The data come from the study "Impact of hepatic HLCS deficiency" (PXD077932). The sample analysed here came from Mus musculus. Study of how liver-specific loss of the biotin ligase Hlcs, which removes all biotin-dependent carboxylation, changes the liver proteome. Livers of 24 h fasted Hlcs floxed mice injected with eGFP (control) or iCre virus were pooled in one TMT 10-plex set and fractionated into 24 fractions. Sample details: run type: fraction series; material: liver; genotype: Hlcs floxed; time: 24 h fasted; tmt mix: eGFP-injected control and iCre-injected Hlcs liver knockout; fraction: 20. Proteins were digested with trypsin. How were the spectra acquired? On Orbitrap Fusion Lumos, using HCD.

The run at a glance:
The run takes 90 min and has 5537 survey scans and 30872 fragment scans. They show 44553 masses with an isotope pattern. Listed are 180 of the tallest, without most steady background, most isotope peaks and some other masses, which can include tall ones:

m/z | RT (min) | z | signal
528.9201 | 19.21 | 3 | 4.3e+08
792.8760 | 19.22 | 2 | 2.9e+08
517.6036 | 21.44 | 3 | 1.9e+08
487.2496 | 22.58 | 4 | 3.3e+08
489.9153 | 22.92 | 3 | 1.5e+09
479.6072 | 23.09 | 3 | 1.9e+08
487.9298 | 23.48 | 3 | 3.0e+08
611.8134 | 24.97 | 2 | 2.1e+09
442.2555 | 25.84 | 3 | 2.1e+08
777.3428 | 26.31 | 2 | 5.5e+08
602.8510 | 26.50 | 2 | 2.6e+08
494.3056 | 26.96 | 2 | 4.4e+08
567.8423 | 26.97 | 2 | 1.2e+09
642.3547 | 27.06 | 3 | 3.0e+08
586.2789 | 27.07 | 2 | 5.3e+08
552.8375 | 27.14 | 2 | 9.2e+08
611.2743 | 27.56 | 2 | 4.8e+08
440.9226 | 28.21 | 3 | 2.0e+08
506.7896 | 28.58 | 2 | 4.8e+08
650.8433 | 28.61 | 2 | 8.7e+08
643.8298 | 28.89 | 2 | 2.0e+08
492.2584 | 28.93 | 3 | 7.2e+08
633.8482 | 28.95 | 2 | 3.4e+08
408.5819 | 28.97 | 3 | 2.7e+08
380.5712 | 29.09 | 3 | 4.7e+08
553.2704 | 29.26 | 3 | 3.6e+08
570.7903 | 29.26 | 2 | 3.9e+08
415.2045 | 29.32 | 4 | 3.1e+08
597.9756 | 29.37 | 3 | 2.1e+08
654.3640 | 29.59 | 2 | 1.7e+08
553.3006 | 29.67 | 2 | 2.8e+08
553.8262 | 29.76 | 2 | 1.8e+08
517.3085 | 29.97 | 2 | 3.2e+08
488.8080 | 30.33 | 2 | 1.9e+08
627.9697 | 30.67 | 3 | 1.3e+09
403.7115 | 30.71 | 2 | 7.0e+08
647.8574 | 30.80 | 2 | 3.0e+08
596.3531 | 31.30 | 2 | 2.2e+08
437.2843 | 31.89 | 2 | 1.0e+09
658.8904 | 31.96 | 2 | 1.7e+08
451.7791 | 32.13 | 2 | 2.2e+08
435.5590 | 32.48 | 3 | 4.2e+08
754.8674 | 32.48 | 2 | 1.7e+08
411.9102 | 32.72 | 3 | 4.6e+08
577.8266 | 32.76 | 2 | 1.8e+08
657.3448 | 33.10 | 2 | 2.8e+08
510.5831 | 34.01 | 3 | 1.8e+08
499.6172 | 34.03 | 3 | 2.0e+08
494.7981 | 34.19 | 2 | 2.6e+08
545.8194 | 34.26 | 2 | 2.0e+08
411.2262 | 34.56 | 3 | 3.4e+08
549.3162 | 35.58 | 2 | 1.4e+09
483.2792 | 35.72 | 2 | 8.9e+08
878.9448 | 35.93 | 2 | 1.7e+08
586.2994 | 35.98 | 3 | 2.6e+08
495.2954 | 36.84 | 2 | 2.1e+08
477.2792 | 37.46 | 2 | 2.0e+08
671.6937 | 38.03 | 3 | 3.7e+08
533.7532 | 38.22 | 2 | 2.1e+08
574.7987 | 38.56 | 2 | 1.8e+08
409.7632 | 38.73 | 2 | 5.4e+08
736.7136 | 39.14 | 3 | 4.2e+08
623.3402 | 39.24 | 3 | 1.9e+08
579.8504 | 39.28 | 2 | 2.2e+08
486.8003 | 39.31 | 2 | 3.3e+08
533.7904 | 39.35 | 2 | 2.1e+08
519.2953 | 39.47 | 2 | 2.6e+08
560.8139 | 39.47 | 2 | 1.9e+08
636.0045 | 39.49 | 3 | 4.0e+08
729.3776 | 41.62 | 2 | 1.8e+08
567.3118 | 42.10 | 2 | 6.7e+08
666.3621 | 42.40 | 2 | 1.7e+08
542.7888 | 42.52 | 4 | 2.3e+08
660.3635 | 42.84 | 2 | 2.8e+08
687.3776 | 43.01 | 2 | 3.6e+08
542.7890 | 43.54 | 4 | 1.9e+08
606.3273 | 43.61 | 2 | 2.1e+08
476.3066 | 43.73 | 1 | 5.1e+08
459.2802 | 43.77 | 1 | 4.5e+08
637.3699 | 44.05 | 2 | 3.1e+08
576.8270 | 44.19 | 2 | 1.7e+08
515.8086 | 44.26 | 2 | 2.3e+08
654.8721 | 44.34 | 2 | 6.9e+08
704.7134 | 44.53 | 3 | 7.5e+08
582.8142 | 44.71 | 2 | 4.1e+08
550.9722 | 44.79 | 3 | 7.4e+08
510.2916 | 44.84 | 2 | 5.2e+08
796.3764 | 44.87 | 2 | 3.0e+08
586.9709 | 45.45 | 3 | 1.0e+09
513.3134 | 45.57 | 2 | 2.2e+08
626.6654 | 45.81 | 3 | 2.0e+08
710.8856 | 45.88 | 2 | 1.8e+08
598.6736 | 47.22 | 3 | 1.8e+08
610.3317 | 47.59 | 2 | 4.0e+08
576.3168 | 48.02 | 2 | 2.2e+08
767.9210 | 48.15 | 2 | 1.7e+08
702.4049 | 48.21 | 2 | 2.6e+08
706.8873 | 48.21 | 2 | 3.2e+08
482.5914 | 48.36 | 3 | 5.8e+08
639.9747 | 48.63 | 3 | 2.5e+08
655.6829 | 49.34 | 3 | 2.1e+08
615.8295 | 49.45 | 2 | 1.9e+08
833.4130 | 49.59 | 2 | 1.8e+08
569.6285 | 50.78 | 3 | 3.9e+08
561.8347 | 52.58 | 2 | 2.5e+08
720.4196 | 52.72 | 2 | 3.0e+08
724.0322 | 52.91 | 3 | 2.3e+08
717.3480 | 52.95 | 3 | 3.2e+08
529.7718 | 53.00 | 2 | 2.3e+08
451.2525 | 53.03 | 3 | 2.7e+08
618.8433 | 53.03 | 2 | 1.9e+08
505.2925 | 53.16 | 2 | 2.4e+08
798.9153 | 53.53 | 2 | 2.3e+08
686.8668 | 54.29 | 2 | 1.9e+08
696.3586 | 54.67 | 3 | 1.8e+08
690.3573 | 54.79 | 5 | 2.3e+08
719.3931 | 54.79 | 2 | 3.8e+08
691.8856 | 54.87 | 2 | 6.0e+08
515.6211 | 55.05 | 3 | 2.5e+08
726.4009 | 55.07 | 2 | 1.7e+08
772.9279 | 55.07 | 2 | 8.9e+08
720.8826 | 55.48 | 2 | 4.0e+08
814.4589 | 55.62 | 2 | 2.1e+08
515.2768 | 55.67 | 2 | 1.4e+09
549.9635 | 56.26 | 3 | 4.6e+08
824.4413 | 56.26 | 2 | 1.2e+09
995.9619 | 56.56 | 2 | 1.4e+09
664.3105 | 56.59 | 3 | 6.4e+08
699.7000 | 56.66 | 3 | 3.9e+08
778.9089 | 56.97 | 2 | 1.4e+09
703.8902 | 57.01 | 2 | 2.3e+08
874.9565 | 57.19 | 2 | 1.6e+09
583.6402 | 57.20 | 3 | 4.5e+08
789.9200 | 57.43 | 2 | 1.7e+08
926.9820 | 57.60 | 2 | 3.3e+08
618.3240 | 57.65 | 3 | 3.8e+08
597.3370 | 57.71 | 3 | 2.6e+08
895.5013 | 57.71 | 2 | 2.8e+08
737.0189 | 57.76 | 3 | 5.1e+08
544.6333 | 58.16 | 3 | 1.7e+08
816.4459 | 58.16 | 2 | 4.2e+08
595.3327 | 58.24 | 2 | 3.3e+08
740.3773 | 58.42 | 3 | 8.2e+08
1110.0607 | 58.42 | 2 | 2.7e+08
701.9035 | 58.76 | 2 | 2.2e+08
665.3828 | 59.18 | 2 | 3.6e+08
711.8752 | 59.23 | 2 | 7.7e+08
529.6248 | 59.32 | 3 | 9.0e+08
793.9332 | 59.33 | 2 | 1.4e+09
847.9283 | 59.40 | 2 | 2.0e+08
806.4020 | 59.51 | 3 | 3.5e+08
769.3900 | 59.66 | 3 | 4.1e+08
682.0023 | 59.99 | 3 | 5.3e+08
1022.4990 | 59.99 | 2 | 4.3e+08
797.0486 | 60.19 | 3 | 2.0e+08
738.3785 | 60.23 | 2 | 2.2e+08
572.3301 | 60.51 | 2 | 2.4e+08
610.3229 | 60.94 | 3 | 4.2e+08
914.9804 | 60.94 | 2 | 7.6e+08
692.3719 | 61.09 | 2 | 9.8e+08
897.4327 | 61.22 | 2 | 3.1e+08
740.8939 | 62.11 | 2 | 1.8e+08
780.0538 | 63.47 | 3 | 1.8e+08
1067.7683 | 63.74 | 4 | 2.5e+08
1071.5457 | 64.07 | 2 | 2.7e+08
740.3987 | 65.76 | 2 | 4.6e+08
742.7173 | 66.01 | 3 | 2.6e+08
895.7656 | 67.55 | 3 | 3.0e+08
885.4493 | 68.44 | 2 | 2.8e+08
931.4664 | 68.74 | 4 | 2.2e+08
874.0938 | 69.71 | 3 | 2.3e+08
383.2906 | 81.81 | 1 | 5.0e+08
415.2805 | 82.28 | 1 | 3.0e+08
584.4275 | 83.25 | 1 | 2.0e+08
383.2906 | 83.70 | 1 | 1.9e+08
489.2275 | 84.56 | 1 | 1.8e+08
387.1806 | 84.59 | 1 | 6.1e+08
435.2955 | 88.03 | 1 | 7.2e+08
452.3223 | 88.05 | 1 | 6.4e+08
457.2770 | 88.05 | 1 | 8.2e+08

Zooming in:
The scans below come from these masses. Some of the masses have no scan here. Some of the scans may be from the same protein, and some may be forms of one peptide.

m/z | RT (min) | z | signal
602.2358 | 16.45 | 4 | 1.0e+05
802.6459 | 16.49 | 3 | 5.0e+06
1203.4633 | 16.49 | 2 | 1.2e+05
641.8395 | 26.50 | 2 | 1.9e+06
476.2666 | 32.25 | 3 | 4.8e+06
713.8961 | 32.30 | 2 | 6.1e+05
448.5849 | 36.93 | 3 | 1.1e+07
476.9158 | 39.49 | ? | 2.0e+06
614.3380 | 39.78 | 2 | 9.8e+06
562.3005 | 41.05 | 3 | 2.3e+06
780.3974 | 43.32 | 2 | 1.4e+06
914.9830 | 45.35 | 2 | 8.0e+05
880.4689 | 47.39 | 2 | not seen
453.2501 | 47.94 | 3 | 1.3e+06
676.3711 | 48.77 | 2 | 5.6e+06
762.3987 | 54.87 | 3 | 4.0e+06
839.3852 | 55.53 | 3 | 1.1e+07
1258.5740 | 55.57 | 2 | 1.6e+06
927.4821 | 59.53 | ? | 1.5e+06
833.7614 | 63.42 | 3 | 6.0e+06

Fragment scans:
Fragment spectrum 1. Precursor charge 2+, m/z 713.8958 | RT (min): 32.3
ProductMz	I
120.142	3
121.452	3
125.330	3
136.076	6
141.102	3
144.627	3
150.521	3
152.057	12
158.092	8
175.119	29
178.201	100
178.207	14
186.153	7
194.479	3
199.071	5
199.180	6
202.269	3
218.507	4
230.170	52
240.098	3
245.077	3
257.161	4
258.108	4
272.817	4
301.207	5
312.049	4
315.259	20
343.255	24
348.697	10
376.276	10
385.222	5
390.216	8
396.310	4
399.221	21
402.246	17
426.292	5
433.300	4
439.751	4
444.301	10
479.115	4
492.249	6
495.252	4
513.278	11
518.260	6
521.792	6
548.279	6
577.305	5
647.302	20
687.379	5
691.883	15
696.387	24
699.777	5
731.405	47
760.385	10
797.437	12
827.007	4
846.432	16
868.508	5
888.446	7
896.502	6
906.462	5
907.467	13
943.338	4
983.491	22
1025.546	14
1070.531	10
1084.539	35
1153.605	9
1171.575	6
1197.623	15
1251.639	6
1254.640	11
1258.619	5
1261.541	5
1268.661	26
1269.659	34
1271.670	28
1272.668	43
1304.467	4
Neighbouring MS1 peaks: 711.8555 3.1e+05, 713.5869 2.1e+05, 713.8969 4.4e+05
Leading candidate: [+229.1629]-LTHDTVEQVR
Certainty: 99%
From: Molybdenum cofactor sulfurase (Mocos, Q14CH1)
Interpreted peaks:
* 158.092 = y1-NH3+
* 175.119 = y1+
* 230.170 = intact tag
* 257.161 = y2-NH3+
* 315.259 = a1+
* 343.255 = b1+
* 385.222 = y3-NH3+
* 390.216 = b5-H2O++
* 399.221 = b5++
* 402.246 = y3+
* 426.292 = b2-H2O+
* 439.751 = b6-H2O++
* 444.301 = b2+
* 492.249 = y8++
* 513.278 = b7++
* 577.305 = b8++
* 696.387 = b4+
* 731.405 = y6+
* 797.437 = b5+
* 846.432 = y7+
* 868.508 = a6+
* 896.502 = b6+
* 983.491 = y8+
* 1025.546 = b7+
* 1084.539 = y9+
* 1153.605 = b8+

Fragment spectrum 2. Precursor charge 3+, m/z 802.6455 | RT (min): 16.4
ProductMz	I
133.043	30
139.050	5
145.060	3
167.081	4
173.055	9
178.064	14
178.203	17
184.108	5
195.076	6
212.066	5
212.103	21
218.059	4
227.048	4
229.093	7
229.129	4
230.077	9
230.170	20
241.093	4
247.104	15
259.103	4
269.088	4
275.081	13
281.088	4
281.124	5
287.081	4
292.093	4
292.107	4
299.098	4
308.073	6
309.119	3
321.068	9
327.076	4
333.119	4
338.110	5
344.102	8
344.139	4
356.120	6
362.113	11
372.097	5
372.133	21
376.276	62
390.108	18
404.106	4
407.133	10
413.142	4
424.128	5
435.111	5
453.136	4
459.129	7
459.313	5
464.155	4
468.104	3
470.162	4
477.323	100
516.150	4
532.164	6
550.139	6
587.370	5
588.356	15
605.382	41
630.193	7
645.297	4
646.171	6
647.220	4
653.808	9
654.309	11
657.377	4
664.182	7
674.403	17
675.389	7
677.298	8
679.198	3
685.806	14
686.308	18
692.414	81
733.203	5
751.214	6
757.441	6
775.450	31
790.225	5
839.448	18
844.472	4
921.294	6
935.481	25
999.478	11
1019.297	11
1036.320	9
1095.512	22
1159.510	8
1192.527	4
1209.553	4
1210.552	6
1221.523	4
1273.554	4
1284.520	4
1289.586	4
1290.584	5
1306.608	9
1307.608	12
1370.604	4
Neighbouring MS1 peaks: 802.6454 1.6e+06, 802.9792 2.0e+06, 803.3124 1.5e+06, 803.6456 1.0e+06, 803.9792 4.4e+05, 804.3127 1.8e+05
Leading candidate: DGGC[+57.0215]C[+57.0215]GGSGNNPNC[+57.0215]C[+57.0215]M[+15.9949]SQTK[+229.1629]
Certainty: 99%
From: Xanthine dehydrogenase/oxidase (Xdh, Q00519)
Interpreted peaks:
* 133.043 = immonium C(cam)
* 145.060 = a2+
* 173.055 = b2+
* 184.108 = internal-NP-CO
* 212.066 = b3-H2O+
* 212.103 = internal-NP
* 218.059 = internal-GC[+57.0215]
* 229.093 = internal-NN
* 230.077 = b3+
* 230.170 = intact tag
* 241.093 = internal-SGN-H2O
* 259.103 = internal-SGN
* 275.081 = internal-NC[+57.0215]
* 308.073 = internal-C[+57.0215]M[+15.9949]
* 321.068 = internal-C[+57.0215]C[+57.0215]
* 362.113 = a4+
* 372.097 = b4-H2O+
* 372.133 = internal-PNC[+57.0215]
* 376.276 = y1+
* 390.108 = b4+
* 435.111 = internal-NC[+57.0215]C[+57.0215]
* 459.313 = y2-H2O+
* 468.104 = internal-C[+57.0215]C[+57.0215]M[+15.9949]
* 477.323 = y2+
* 532.164 = internal-PNC[+57.0215]C[+57.0215]
* 550.139 = b5+
* 587.370 = y3-H2O+
* 588.356 = y3-NH3+
* 605.382 = y3+
* 646.171 = b7-H2O+
* 653.808 = y9-CH4SO++
* 654.309 = y9-CH4SO++ isotope
* 664.182 = b7+
* 674.403 = y4-H2O+
* 675.389 = y4-NH3+
* 677.298 = y9-NH3++
* 679.198 = internal-PNC[+57.0215]C[+57.0215]M[+15.9949]
* 685.806 = y9++
* 686.308 = y9++ isotope
* 692.414 = y4+
* 733.203 = b8-H2O+
* 751.214 = b8+
* 775.450 = y5-CH4SO+
* 790.225 = b9-H2O+
* 839.448 = y5+
* 935.481 = y6-CH4SO+
* 999.478 = y6+
* 1019.297 = b11-NH3+
* 1036.320 = b11+
* 1095.512 = y7-CH4SO+
* 1159.510 = y7+
* 1209.553 = y8-CH4SO+
* 1210.552 = y8-CH4SO+ isotope
* 1273.554 = y8+
* 1306.608 = y9-CH4SO+
* 1307.608 = y9-CH4SO+ isotope
* 1370.604 = y9+

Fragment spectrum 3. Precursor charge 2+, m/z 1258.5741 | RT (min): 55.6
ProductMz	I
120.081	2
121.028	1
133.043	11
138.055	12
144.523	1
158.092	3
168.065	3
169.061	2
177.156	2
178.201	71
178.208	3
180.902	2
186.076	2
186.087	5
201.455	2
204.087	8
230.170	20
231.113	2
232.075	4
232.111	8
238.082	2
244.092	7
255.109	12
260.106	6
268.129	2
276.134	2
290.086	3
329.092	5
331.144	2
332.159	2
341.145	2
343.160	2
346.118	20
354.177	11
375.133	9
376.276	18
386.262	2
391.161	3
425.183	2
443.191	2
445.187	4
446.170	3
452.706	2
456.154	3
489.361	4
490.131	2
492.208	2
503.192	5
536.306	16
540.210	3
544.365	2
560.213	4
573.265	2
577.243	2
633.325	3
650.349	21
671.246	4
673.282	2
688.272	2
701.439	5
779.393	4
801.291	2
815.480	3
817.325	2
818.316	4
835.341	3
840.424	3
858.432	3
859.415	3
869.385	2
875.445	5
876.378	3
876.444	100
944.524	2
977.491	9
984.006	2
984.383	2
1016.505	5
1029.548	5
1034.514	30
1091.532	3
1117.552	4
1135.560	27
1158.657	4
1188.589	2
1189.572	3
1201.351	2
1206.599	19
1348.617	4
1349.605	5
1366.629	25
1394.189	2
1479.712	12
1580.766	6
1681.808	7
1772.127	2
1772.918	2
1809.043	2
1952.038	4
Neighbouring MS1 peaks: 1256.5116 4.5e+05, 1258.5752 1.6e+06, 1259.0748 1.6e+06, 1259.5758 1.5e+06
Leading candidate: NAC[+57.0215]VDQFTTLC[+57.0215]ATGTPENC[+57.0215]K[+229.1629]
Certainty: 99%
From: Xanthine dehydrogenase/oxidase (Xdh, Q00519)
Interpreted peaks:
* 120.081 = immonium F
* 133.043 = immonium C(cam)
* 158.092 = a2+
* 169.061 = b2-NH3+
* 186.087 = b2+
* 230.170 = intact tag
* 232.075 = internal-AC[+57.0215]
* 232.111 = internal-C[+57.0215]V-CO
* 244.092 = internal-DQ
* 260.106 = internal-C[+57.0215]V
* 276.134 = internal-QF
* 329.092 = b3-NH3+
* 331.144 = internal-AC[+57.0215]V
* 341.145 = internal-PEN
* 343.160 = internal-VDQ
* 346.118 = b3+
* 375.133 = internal-C[+57.0215]VD
* 376.276 = y1+
* 391.161 = internal-DQF
* 445.187 = b4+
* 446.170 = internal-AC[+57.0215]VD
* 492.208 = internal-DQFT
* 503.192 = internal-C[+57.0215]VDQ
* 536.306 = y2+
* 560.213 = b5+
* 633.325 = y3-NH3+
* 650.349 = y3+
* 671.246 = b6-NH3+
* 688.272 = b6+
* 779.393 = y4+
* 817.325 = b7-H2O+
* 818.316 = b7-NH3+
* 835.341 = b7+
* 858.432 = y5-H2O+
* 859.415 = y5-NH3+
* 876.444 = y5+
* 977.491 = y6+
* 1016.505 = y7-H2O+
* 1034.514 = y7+
* 1117.552 = y8-H2O+
* 1135.560 = y8+
* 1188.589 = y9-H2O+
* 1189.572 = y9-NH3+
* 1206.599 = y9+
* 1348.617 = y10-H2O+
* 1349.605 = y10-NH3+
* 1366.629 = y10+
* 1479.712 = y11+
* 1580.766 = y12+
* 1681.808 = y13+

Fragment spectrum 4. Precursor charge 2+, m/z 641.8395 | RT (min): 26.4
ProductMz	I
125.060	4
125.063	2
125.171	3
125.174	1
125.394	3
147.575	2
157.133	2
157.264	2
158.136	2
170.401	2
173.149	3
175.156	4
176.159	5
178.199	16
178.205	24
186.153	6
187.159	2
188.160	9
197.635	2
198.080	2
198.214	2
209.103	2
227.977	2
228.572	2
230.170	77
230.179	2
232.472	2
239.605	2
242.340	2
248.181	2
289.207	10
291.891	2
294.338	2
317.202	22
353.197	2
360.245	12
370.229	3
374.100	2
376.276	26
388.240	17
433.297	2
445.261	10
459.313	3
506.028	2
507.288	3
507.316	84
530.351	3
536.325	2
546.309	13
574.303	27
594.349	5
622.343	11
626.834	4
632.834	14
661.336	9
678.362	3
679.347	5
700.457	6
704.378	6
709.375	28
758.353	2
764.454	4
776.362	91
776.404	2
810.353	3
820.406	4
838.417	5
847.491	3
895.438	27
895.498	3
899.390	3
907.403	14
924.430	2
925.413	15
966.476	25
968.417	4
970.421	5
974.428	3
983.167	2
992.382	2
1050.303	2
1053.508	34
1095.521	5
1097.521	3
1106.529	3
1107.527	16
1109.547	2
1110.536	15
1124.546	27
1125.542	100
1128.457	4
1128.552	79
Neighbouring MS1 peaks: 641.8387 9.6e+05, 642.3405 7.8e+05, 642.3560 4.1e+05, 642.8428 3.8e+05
Leading candidate: [+229.1629]-SAGESDMK[+229.1629]
Certainty: 99%
From: Very long chain fatty acid elongase 5 (Elovl5, Q8BHI7)
Interpreted peaks:
* 230.170 = intact tag
* 289.207 = a1+
* 317.202 = b1+
* 360.245 = a2+
* 370.229 = b2-H2O+
* 376.276 = y1+
* 388.240 = b2+
* 445.261 = b3+
* 507.316 = y2+
* 546.309 = a4+
* 574.303 = b4+
* 622.343 = y3+
* 632.834 = precursor-H2O++
* 661.336 = b5+
* 709.375 = y4+
* 758.353 = b6-H2O+
* 776.362 = b6+
* 820.406 = y5-H2O+
* 838.417 = y5+
* 895.438 = y6+
* 907.403 = b7+
* 966.476 = y7+

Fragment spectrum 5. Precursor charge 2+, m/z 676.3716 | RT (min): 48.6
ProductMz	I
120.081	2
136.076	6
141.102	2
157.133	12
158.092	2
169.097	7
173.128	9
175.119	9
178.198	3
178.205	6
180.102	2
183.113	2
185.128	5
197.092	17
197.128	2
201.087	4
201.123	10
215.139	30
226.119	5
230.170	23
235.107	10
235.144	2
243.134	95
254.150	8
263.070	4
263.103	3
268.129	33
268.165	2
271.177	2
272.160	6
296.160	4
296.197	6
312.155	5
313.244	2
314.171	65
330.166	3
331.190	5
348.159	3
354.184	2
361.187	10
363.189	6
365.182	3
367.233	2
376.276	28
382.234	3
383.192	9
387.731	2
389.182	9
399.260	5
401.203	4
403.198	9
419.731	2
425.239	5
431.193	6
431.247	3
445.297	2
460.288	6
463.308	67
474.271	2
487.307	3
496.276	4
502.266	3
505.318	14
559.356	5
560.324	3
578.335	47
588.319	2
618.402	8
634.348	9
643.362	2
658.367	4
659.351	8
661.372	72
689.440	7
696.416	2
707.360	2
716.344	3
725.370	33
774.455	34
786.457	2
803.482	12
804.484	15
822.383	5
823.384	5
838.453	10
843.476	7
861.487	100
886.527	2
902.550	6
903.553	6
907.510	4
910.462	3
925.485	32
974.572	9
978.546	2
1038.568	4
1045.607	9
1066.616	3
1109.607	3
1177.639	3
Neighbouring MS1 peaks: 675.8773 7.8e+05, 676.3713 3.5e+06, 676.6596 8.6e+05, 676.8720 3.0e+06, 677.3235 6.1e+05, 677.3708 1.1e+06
Leading candidate: LEAISIM[+15.9949]DSK[+229.1629]
Certainty: 99%
From: Valine--tRNA ligase (Vars1, Q9Z1Q9)
Interpreted peaks:
* 215.139 = a2+
* 230.170 = intact tag
* 243.134 = b2+
* 254.150 = internal-AIS-H2O
* 272.160 = internal-AIS
* 296.160 = b3-H2O+
* 314.171 = b3+
* 348.159 = internal-SIM[+15.9949]
* 376.276 = y1+
* 387.731 = y5-CH4SO++
* 401.203 = internal-EAIS
* 419.731 = y5++
* 445.297 = y2-H2O+
* 463.308 = y2+
* 496.276 = b5-H2O+
* 560.324 = y3-H2O+
* 578.335 = y3+
* 661.372 = y4-CH4SO+
* 707.360 = y4-H2O+
* 725.370 = y4+
* 774.455 = y5-CH4SO+
* 838.453 = y5+
* 861.487 = y6-CH4SO+
* 925.485 = y6+
* 974.572 = y7-CH4SO+
* 1038.568 = y7+
* 1045.607 = y8-CH4SO+
* 1109.607 = y8+

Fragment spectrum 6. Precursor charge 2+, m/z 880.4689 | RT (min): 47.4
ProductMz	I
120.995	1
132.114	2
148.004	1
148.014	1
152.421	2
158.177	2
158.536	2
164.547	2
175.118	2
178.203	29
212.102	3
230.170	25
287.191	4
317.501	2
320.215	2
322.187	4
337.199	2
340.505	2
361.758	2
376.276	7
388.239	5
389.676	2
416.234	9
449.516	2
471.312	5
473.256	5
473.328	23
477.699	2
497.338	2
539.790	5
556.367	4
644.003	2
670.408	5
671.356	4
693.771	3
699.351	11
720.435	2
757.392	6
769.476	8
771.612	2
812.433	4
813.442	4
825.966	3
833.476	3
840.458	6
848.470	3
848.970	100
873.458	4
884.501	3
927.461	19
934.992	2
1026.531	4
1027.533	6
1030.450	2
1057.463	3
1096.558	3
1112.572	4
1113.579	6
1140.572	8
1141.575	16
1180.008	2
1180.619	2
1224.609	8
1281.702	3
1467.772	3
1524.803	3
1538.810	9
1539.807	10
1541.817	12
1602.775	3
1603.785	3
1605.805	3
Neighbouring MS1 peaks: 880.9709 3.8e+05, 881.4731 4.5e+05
Leading candidate: [+229.1629]-GEGPELDVNM[+15.9949]PK[+229.1629]
Certainty: 99%
From: AHNAK nucleoprotein (Ahnak, E9Q616)
Interpreted peaks:
* 230.170 = intact tag
* 287.191 = b1+
* 376.276 = y1+
* 388.239 = a2+
* 416.234 = b2+
* 473.256 = b3+
* 473.328 = y2+
* 556.367 = y3-CH4SO+
* 670.408 = y4-CH4SO+
* 671.356 = a5+
* 699.351 = b5+
* 769.476 = y5-CH4SO+
* 812.433 = b6+
* 833.476 = y5+
* 848.470 = precursor-CH4SO++
* 884.501 = y6-CH4SO+
* 927.461 = b7+
* 1026.531 = b8+
* 1112.572 = a9+
* 1140.572 = b9+

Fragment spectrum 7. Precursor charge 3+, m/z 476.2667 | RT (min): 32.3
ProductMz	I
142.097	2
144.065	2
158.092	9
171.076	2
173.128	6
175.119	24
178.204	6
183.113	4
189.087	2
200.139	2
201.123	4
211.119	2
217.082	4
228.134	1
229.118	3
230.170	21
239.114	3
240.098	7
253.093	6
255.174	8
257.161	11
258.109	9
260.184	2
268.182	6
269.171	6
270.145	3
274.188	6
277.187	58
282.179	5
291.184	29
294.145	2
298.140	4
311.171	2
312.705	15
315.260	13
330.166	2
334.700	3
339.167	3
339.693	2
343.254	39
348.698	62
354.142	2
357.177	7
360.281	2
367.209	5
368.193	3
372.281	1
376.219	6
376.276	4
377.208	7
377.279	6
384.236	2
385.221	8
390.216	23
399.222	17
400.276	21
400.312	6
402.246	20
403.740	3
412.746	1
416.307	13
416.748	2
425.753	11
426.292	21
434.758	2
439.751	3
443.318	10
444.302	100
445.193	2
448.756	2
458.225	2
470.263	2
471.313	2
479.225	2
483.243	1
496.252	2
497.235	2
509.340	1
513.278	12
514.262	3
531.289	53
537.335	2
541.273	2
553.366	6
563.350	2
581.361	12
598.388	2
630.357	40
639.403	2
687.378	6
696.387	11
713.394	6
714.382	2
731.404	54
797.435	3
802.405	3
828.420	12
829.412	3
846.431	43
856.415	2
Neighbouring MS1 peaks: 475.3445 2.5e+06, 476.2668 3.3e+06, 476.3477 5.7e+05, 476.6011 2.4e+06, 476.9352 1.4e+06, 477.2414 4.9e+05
Same neutral mass as scan 1, in a different charge state and at about the same time. The peaks in common include that scan's b4+, b5+, b5++, b7++, y1+, y3+, y6+ and y7+.
Leading candidate: [+229.1629]-LTHDTVEQVR
Certainty: 99%
From: Molybdenum cofactor sulfurase (Mocos, Q14CH1)
Interpreted peaks:
* 158.092 = y1-NH3+
* 173.128 = internal-TV-CO
* 175.119 = y1+
* 183.113 = internal-TV-H2O
* 189.087 = internal-DT-CO
* 200.139 = internal-QV-CO
* 201.123 = internal-TV
* 211.119 = internal-TH-CO
* 217.082 = internal-DT
* 228.134 = internal-QV
* 229.118 = internal-VE
* 230.170 = intact tag
* 239.114 = internal-TH
* 240.098 = internal-EQ-H2O
* 253.093 = internal-HD
* 257.161 = y2-NH3+
* 258.109 = internal-EQ
* 274.188 = y2+
* 282.179 = b3-H2O++
* 291.184 = b3++
* 315.260 = a1+
* 330.166 = internal-TVE
* 339.167 = internal-VEQ-H2O
* 339.693 = b4-H2O++
* 343.254 = b1+
* 348.698 = b4++
* 354.142 = internal-THD
* 357.177 = internal-VEQ
* 384.236 = y3-H2O+
* 385.221 = y3-NH3+
* 390.216 = b5-H2O++
* 399.222 = b5++
* 402.246 = y3+
* 416.307 = a2+
* 426.292 = b2-H2O+
* 439.751 = b6-H2O++
* 444.302 = b2+
* 445.193 = internal-DTVE
* 448.756 = b6++
* 458.225 = internal-TVEQ
* 470.263 = precursor-H2O+++
* 483.243 = y8-H2O++
* 513.278 = b7++
* 514.262 = y4-NH3+
* 531.289 = y4+
* 553.366 = a3+
* 563.350 = b3-H2O+
* 581.361 = b3+
* 630.357 = y5+
* 696.387 = b4+
* 713.394 = y6-H2O+
* 714.382 = y6-NH3+
* 731.404 = y6+
* 797.435 = b5+
* 828.420 = y7-H2O+
* 829.412 = y7-NH3+
* 846.431 = y7+

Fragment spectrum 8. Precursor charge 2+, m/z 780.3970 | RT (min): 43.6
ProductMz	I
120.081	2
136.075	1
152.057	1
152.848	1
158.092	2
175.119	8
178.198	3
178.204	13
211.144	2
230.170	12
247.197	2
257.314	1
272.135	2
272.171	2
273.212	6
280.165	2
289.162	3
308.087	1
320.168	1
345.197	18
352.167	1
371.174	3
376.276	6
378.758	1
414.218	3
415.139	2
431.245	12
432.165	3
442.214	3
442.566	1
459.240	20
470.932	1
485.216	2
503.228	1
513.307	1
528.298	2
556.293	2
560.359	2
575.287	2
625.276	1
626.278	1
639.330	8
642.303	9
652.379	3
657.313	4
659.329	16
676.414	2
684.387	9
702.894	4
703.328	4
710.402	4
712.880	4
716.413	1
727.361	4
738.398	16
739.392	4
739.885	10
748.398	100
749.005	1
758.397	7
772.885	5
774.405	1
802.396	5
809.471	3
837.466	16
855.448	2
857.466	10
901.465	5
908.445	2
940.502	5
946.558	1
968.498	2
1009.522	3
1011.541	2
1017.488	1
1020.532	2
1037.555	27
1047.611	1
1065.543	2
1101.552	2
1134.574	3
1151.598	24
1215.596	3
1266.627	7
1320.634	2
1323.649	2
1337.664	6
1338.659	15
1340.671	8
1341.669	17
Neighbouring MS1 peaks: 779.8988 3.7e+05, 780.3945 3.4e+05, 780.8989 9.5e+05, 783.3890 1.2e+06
Leading candidate: [+229.1629]-DNPM[+15.9949]VVPLC[+57.0215]NR
Certainty: 99%
From: Valine--tRNA ligase (Vars1, Q9Z1Q9)
Interpreted peaks:
* 158.092 = y1-NH3+
* 175.119 = y1+
* 230.170 = intact tag
* 272.135 = y2-NH3+
* 289.162 = y2+
* 345.197 = b1+
* 371.174 = internal-PLC[+57.0215]
* 431.245 = a2+
* 432.165 = y3-NH3+
* 442.214 = b2-NH3+
* 459.240 = b2+
* 485.216 = internal-PLC[+57.0215]N
* 528.298 = a3+
* 556.293 = b3+
* 639.330 = b4-CH4SO+
* 642.303 = y5-NH3+
* 659.329 = y5+
* 703.328 = b4+
* 738.398 = b5-CH4SO+
* 748.398 = precursor-CH4SO++
* 758.397 = y6+
* 774.405 = a5+
* 802.396 = b5+
* 837.466 = b6-CH4SO+
* 857.466 = y7+
* 901.465 = b6+
* 940.502 = y8-CH4SO+
* 1037.555 = y9-CH4SO+
* 1101.552 = y9+
* 1151.598 = y10-CH4SO+
* 1215.596 = y10+

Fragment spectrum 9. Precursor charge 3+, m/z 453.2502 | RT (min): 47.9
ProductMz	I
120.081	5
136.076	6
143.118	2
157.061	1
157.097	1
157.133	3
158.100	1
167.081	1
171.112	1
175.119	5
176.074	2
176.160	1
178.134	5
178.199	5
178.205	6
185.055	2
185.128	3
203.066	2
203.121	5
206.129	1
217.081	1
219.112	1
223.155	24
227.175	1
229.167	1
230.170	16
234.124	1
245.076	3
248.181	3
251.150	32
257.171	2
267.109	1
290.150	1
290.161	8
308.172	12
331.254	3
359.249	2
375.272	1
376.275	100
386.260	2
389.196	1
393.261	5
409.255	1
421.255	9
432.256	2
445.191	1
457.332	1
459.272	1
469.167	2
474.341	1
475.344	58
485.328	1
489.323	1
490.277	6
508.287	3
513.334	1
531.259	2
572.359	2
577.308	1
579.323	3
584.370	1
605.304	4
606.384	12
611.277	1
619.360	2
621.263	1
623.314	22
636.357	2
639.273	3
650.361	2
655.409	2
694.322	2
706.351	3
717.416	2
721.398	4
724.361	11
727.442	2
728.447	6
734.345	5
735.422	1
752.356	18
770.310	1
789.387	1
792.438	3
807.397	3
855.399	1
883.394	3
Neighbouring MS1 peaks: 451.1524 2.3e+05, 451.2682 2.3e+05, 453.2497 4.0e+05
Leading candidate: HLGLSDEMVK[+229.1629]
Certainty: 99%
From: Molybdenum cofactor sulfurase (Mocos, Q14CH1)
Interpreted peaks:
* 143.118 = internal-LG-CO
* 171.112 = internal-LG
* 185.055 = internal-SD-H2O
* 203.066 = internal-SD
* 217.081 = internal-DE-CO
* 223.155 = a2+
* 230.170 = intact tag
* 245.076 = internal-DE
* 251.150 = b2+
* 290.161 = b3-H2O+
* 308.172 = b3+
* 359.249 = y1-NH3+
* 376.275 = y1+
* 393.261 = a4+
* 421.255 = b4+
* 445.191 = internal-LSDE
* 457.332 = y2-H2O+
* 475.344 = y2+
* 490.277 = b5-H2O+
* 508.287 = b5+
* 605.304 = b6-H2O+
* 606.384 = y3+
* 623.314 = b6+
* 717.416 = y4-H2O+
* 724.361 = a7+
* 734.345 = b7-H2O+
* 735.422 = y4+
* 752.356 = b7+
* 855.399 = a8+
* 883.394 = b8+

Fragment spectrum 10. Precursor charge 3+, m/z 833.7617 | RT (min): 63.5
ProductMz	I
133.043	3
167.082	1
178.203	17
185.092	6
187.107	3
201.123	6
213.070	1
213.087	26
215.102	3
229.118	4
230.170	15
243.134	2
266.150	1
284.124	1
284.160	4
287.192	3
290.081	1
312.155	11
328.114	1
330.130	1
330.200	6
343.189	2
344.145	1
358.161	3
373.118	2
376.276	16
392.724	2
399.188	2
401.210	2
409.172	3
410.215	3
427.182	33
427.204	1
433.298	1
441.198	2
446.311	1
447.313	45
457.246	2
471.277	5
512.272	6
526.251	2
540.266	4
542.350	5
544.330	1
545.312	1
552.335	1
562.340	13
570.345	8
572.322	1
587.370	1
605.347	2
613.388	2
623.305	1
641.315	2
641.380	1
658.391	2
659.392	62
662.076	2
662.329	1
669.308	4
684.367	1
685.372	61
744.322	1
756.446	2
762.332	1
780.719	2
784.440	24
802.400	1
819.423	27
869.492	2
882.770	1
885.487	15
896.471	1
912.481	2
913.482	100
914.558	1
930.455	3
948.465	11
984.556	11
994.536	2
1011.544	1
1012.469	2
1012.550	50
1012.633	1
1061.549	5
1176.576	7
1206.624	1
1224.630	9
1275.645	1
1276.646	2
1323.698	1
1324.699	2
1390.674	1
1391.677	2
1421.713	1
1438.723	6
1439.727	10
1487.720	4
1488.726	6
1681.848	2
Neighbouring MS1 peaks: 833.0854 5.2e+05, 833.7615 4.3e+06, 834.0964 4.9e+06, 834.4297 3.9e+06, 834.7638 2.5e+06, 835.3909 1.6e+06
Leading candidate: [+229.1629]-GPSVDVEVPDVDLEC[+57.0215]PDAK[+229.1629]
Certainty: 99%
From: AHNAK nucleoprotein (Ahnak, E9Q616)
Interpreted peaks:
* 133.043 = immonium C(cam)
* 167.082 = internal-PS-H2O
* 185.092 = internal-PS
* 187.107 = internal-SV
* 201.123 = internal-VE-CO
* 213.087 = internal-PD
* 215.102 = internal-VD
* 229.118 = internal-VE
* 230.170 = intact tag
* 243.134 = internal-LE
* 266.150 = internal-PSV-H2O
* 284.124 = internal-PDA
* 284.160 = internal-PSV
* 287.192 = b1+
* 290.081 = internal-EC[+57.0215]
* 312.155 = internal-VPD
* 330.130 = internal-DVD
* 330.200 = y4++
* 344.145 = internal-DVE
* 358.161 = internal-DLE
* 373.118 = internal-C[+57.0215]PD
* 376.276 = y1+
* 399.188 = internal-PSVD
* 401.210 = y5-H2O++
* 410.215 = y5++
* 427.182 = internal-PDVD
* 441.198 = internal-EVPD
* 447.313 = y2+
* 471.277 = b3+
* 540.266 = internal-PDVDL
* 542.350 = a4+
* 544.330 = y3-H2O+
* 545.312 = y3-NH3+
* 552.335 = b4-H2O+
* 562.340 = y3+
* 570.345 = b4+
* 641.380 = y4-H2O+
* 659.392 = y4+
* 669.308 = internal-PDVDLE
* 685.372 = b5+
* 756.446 = a6+
* 784.440 = b6+
* 802.400 = y5-NH3+
* 819.423 = y5+
* 885.487 = a7+
* 913.482 = b7+
* 930.455 = y6-H2O+
* 948.465 = y6+
* 984.556 = a8+
* 994.536 = b8-H2O+
* 1012.550 = b8+
* 1061.549 = y7+
* 1176.576 = y8+
* 1206.624 = b10-H2O+
* 1224.630 = b10+
* 1275.645 = y9+
* 1276.646 = y9+ isotope
* 1323.698 = b11+
* 1324.699 = b11+ isotope
* 1390.674 = y10+
* 1391.677 = y10+ isotope
* 1438.723 = b12+
* 1439.727 = b12+ isotope
* 1487.720 = y11+
* 1488.726 = y11+ isotope

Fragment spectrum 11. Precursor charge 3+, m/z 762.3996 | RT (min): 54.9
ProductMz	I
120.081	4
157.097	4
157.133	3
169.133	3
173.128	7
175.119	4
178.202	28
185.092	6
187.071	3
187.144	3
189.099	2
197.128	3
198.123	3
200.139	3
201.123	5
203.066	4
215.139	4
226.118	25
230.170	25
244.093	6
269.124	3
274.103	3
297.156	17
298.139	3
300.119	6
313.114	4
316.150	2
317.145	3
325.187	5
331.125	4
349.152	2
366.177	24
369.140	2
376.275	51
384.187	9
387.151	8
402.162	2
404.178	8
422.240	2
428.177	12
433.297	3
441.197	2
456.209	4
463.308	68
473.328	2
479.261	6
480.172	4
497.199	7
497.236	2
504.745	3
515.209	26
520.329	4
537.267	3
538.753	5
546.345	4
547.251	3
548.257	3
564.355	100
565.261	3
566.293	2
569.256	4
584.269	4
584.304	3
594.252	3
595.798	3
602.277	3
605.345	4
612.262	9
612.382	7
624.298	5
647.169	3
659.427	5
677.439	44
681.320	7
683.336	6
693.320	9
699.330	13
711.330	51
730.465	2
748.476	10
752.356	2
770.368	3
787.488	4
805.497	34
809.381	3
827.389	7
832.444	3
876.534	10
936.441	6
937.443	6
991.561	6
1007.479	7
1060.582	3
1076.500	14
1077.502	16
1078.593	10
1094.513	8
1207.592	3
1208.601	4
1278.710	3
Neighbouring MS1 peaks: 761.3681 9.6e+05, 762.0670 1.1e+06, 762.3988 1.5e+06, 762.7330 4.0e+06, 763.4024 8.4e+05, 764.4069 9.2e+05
Leading candidate: SPSDQPVPQASISDAGALTSK[+229.1629]
Certainty: 99%
From: Molybdenum cofactor sulfurase (Mocos, Q14CH1)
Interpreted peaks:
* 157.097 = a2+
* 169.133 = internal-PV-CO
* 173.128 = internal-SI-CO
* 185.092 = b2+
* 187.071 = internal-DA
* 187.144 = internal-LT-CO
* 197.128 = internal-PV
* 198.123 = internal-QP-CO
* 201.123 = internal-SI
* 203.066 = internal-SD
* 215.139 = internal-LT
* 226.118 = internal-QP
* 230.170 = intact tag
* 244.093 = internal-DQ
* 274.103 = internal-SDA
* 297.156 = internal-PQA
* 298.139 = internal-ISD-H2O
* 300.119 = internal-PSD
* 313.114 = internal-SDQ-H2O
* 316.150 = internal-ISD
* 325.187 = internal-QPV
* 331.125 = internal-SDQ
* 369.140 = b4-H2O+
* 376.275 = y1+
* 384.187 = internal-PQAS
* 387.151 = b4+
* 422.240 = internal-QPVP
* 428.177 = internal-PSDQ
* 463.308 = y2+
* 497.199 = b5-H2O+
* 515.209 = b5+
* 546.345 = y3-H2O+
* 564.355 = y3+
* 584.269 = a6+
* 584.304 = internal-PQASIS
* 594.252 = b6-H2O+
* 612.262 = b6+
* 624.298 = internal-PSDQPV
* 659.427 = y4-H2O+
* 677.439 = y4+
* 683.336 = a7+
* 693.320 = b7-H2O+
* 711.330 = b7+
* 730.465 = y5-H2O+
* 748.476 = y5+
* 787.488 = y6-H2O+
* 805.497 = y6+
* 876.534 = y7+
* 936.441 = b9+
* 937.443 = b9+ isotope
* 991.561 = y8+
* 1007.479 = b10+
* 1060.582 = y9-H2O+
* 1076.500 = b11-H2O+
* 1077.502 = b11-H2O+ isotope
* 1078.593 = y9+
* 1094.513 = b11+
* 1207.592 = b12+
* 1278.710 = y11+

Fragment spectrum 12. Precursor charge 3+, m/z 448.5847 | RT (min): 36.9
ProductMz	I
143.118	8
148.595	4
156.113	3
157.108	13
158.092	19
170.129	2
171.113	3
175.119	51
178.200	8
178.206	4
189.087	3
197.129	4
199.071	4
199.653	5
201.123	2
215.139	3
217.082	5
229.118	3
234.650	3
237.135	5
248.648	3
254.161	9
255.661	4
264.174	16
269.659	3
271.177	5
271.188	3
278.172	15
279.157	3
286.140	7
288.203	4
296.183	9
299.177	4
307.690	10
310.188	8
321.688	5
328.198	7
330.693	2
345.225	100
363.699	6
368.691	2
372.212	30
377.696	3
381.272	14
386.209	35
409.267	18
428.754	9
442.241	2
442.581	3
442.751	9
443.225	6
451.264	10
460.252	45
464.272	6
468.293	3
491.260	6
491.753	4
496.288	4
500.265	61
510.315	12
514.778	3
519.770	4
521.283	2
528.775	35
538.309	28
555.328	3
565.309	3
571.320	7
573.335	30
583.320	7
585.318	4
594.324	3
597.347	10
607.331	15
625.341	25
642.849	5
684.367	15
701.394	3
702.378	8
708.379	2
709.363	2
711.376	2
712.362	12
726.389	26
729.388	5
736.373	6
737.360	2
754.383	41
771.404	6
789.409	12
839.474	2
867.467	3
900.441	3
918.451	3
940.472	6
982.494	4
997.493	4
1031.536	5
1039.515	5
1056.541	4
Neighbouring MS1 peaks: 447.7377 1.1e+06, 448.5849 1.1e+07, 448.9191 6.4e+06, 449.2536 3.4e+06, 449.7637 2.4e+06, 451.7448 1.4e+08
Leading candidate: unidentified

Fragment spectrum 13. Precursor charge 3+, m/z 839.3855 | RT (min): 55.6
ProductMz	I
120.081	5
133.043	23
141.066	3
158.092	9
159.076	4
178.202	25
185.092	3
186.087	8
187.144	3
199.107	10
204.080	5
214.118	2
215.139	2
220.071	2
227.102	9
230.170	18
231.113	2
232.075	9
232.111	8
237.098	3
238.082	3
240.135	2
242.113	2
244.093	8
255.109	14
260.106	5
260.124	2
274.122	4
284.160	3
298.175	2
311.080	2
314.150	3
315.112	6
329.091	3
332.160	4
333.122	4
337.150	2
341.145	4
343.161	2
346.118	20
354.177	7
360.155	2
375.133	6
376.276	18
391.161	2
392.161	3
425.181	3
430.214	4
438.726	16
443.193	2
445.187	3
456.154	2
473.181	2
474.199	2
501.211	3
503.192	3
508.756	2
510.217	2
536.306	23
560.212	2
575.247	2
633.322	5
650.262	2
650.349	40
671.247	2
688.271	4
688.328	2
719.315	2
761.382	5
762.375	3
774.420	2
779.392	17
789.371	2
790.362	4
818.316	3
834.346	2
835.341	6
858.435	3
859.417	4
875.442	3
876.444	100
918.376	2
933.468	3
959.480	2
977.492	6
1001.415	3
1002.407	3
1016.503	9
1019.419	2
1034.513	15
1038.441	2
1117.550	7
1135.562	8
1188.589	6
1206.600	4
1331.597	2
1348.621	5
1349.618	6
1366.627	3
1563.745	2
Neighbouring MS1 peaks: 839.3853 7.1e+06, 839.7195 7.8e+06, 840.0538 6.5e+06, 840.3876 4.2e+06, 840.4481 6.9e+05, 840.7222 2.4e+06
The same neutral mass as scan 3, at another charge and at about the same time. Shared peaks include scan 3's y3+, y4+, y5+, y6+, y7+, y8+, y9+ and y10+.
Leading candidate: NAC[+57.0215]VDQFTTLC[+57.0215]ATGTPENC[+57.0215]K[+229.1629]
Certainty: 99%
From: Xanthine dehydrogenase/oxidase (Xdh, Q00519)
Interpreted peaks:
* 120.081 = immonium F
* 133.043 = immonium C(cam)
* 141.066 = internal-TG-H2O
* 158.092 = a2+
* 159.076 = internal-TG
* 186.087 = b2+
* 187.144 = internal-TL-CO
* 199.107 = internal-TP
* 204.080 = internal-AC[+57.0215]-CO
* 215.139 = internal-TL
* 227.102 = internal-PE
* 230.170 = intact tag
* 232.075 = internal-AC[+57.0215]
* 232.111 = internal-C[+57.0215]V-CO
* 242.113 = internal-TGT-H2O
* 244.093 = internal-DQ
* 260.106 = internal-C[+57.0215]V
* 260.124 = internal-TGT
* 274.122 = internal-LC[+57.0215]
* 315.112 = internal-C[+57.0215]AT-H2O
* 329.091 = b3-NH3+
* 333.122 = internal-C[+57.0215]AT
* 341.145 = internal-PEN
* 343.161 = internal-VDQ
* 346.118 = b3+
* 375.133 = internal-C[+57.0215]VD
* 376.276 = y1+
* 391.161 = internal-DQF
* 430.214 = y5-NH3++
* 438.726 = y5++
* 445.187 = b4+
* 503.192 = internal-C[+57.0215]VDQ
* 508.756 = y7-H2O++
* 536.306 = y2+
* 560.212 = b5+
* 633.322 = y3-NH3+
* 650.349 = y3+
* 671.247 = b6-NH3+
* 688.271 = b6+
* 761.382 = y4-H2O+
* 779.392 = y4+
* 818.316 = b7-NH3+
* 835.341 = b7+
* 858.435 = y5-H2O+
* 859.417 = y5-NH3+
* 876.444 = y5+
* 918.376 = b8-H2O+
* 959.480 = y6-H2O+
* 977.492 = y6+
* 1016.503 = y7-H2O+
* 1019.419 = b9-H2O+
* 1034.513 = y7+
* 1117.550 = y8-H2O+
* 1135.562 = y8+
* 1188.589 = y9-H2O+
* 1206.600 = y9+
* 1348.621 = y10-H2O+
* 1349.618 = y10-H2O+ isotope
* 1366.627 = y10+
* 1563.745 = y12-NH3+

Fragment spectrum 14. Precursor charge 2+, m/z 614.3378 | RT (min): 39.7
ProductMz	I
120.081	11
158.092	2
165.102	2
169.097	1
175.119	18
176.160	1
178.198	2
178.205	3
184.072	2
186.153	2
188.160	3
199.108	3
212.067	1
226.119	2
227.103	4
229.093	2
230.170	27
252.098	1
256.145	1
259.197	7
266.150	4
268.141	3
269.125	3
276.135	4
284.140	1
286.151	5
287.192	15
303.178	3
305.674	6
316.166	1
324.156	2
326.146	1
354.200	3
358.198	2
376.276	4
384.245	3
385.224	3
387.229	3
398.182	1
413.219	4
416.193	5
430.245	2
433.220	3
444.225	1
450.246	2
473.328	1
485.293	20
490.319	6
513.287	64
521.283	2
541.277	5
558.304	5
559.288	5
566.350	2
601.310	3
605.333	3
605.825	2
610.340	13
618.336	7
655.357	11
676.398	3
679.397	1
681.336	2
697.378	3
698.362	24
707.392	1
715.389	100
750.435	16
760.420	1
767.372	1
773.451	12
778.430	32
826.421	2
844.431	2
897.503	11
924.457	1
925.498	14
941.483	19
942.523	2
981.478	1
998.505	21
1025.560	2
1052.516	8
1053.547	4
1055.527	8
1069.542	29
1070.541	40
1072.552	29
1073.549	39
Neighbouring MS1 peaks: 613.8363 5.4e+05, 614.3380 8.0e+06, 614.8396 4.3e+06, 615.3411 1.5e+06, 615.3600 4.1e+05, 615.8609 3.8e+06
Leading candidate: [+229.1629]-GPEPPAFQR
Certainty: 99%
From: Molybdenum cofactor sulfurase (Mocos, Q14CH1)
Interpreted peaks:
* 120.081 = immonium F
* 158.092 = y1-NH3+
* 169.097 = internal-PA
* 175.119 = y1+
* 199.108 = internal-PE-CO
* 227.103 = internal-PE
* 230.170 = intact tag
* 259.197 = a1+
* 266.150 = internal-PPA
* 276.135 = internal-FQ
* 286.151 = y2-NH3+
* 287.192 = b1+
* 303.178 = y2+
* 316.166 = internal-PAF
* 324.156 = internal-PEP
* 358.198 = y6++
* 384.245 = b2+
* 413.219 = internal-PPAF
* 433.220 = y3-NH3+
* 444.225 = internal-PAFQ
* 450.246 = y3+
* 485.293 = a3+
* 513.287 = b3+
* 521.283 = y4+
* 541.277 = internal-PPAFQ
* 601.310 = y5-NH3+
* 605.333 = precursor-H2O++
* 605.825 = precursor-NH3++
* 610.340 = b4+
* 618.336 = y5+
* 679.397 = a5+
* 698.362 = y6-NH3+
* 707.392 = b5+
* 715.389 = y6+
* 750.435 = a6+
* 760.420 = b6-H2O+
* 778.430 = b6+
* 826.421 = y7-H2O+
* 844.431 = y7+
* 897.503 = a7+
* 924.457 = y8-NH3+
* 925.498 = b7+
* 941.483 = y8+
* 1025.560 = a8+
* 1053.547 = b8+

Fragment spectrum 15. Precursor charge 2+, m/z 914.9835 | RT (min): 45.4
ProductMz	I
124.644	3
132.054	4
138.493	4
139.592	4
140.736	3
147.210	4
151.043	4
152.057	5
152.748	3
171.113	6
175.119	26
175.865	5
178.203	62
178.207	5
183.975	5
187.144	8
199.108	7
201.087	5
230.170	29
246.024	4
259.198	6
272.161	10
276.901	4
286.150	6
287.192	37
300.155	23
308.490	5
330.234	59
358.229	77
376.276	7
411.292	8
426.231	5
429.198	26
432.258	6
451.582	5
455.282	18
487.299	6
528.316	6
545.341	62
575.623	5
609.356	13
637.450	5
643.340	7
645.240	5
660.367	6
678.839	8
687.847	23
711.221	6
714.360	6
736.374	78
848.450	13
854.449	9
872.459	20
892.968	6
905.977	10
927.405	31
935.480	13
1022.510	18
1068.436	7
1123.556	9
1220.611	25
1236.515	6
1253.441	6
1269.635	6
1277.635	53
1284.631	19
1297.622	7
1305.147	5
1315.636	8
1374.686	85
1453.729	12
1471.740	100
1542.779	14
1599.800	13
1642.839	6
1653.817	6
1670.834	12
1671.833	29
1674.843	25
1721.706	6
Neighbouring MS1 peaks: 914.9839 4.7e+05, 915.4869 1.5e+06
Leading candidate: [+229.1629]-GAPPGPTSSTSDLSGIR
Certainty: 99%
From: GDP-D-glucose phosphorylase 1 (Gdpgp1, Q3TLS3)
Interpreted peaks:
* 171.113 = internal-GI
* 175.119 = y1+
* 199.108 = internal-PT
* 230.170 = intact tag
* 259.198 = a1+
* 287.192 = b1+
* 330.234 = a2+
* 358.229 = b2+
* 432.258 = y4+
* 455.282 = b3+
* 528.316 = y5-NH3+
* 545.341 = y5+
* 609.356 = b5+
* 643.340 = y6-NH3+
* 660.367 = y6+
* 678.839 = y14-H2O++
* 687.847 = y14++
* 736.374 = y15++
* 848.450 = y8+
* 905.977 = precursor-H2O++
* 935.480 = y9+
* 1022.510 = y10+
* 1123.556 = y11+
* 1220.611 = y12+
* 1277.635 = y13+
* 1284.631 = b12+
* 1374.686 = y14+
* 1453.729 = y15-H2O+
* 1471.740 = y15+
* 1542.779 = y16+

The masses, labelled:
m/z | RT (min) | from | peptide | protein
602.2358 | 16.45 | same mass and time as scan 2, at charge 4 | DGGC[+57.0215]C[+57.0215]GGSGNNPNC[+57.0215]C[+57.0215]M[+15.9949]SQTK[+229.1629] | Xdh
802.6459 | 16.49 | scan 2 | DGGC[+57.0215]C[+57.0215]GGSGNNPNC[+57.0215]C[+57.0215]M[+15.9949]SQTK[+229.1629] | Xdh
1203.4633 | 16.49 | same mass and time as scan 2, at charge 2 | DGGC[+57.0215]C[+57.0215]GGSGNNPNC[+57.0215]C[+57.0215]M[+15.9949]SQTK[+229.1629] | Xdh
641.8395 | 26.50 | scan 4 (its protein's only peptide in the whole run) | [+229.1629]-SAGESDMK[+229.1629] | Elovl5 (rests on one peptide)
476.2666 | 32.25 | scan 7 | [+229.1629]-LTHDTVEQVR | Mocos
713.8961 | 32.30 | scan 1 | [+229.1629]-LTHDTVEQVR | Mocos
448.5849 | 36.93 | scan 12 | no label | -
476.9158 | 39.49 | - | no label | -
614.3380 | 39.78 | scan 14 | [+229.1629]-GPEPPAFQR | Mocos
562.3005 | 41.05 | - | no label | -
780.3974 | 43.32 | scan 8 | [+229.1629]-DNPM[+15.9949]VVPLC[+57.0215]NR | Vars1
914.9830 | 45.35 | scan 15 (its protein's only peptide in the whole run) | [+229.1629]-GAPPGPTSSTSDLSGIR | Gdpgp1 (rests on one peptide)
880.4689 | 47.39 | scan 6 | [+229.1629]-GEGPELDVNM[+15.9949]PK[+229.1629] | Ahnak
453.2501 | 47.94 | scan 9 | HLGLSDEMVK[+229.1629] | Mocos
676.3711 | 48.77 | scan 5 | LEAISIM[+15.9949]DSK[+229.1629] | Vars1
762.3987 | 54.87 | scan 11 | SPSDQPVPQASISDAGALTSK[+229.1629] | Mocos
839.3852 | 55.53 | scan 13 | NAC[+57.0215]VDQFTTLC[+57.0215]ATGTPENC[+57.0215]K[+229.1629] | Xdh
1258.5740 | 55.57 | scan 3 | NAC[+57.0215]VDQFTTLC[+57.0215]ATGTPENC[+57.0215]K[+229.1629] | Xdh
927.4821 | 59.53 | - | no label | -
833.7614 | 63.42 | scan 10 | [+229.1629]-GPSVDVEVPDVDLEC[+57.0215]PDAK[+229.1629] | Ahnak

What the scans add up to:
- Scans 1, 7, 9, 11 and 14: 4 peptides of Molybdenum cofactor sulfurase (Mocos, Q14CH1). These scans cover residues 9-17, 89-98, 432-441 and 492-512 of its 862 residues.
- Scans 2, 3 and 13: 2 peptides of Xanthine dehydrogenase/oxidase (Xdh, Q00519). These scans cover residues 168-187 and 1310-1329 of its 1335 residues.
- Scans 5 and 8: 2 peptides of Valine--tRNA ligase (Vars1, Q9Z1Q9). These scans cover residues 608-617 and 654-664 of its 1263 residues.
- Scans 6 and 10: 2 peptides of AHNAK nucleoprotein (Ahnak, E9Q616). These scans cover residues 1012-1023 and 1998-2016 of its 5656 residues.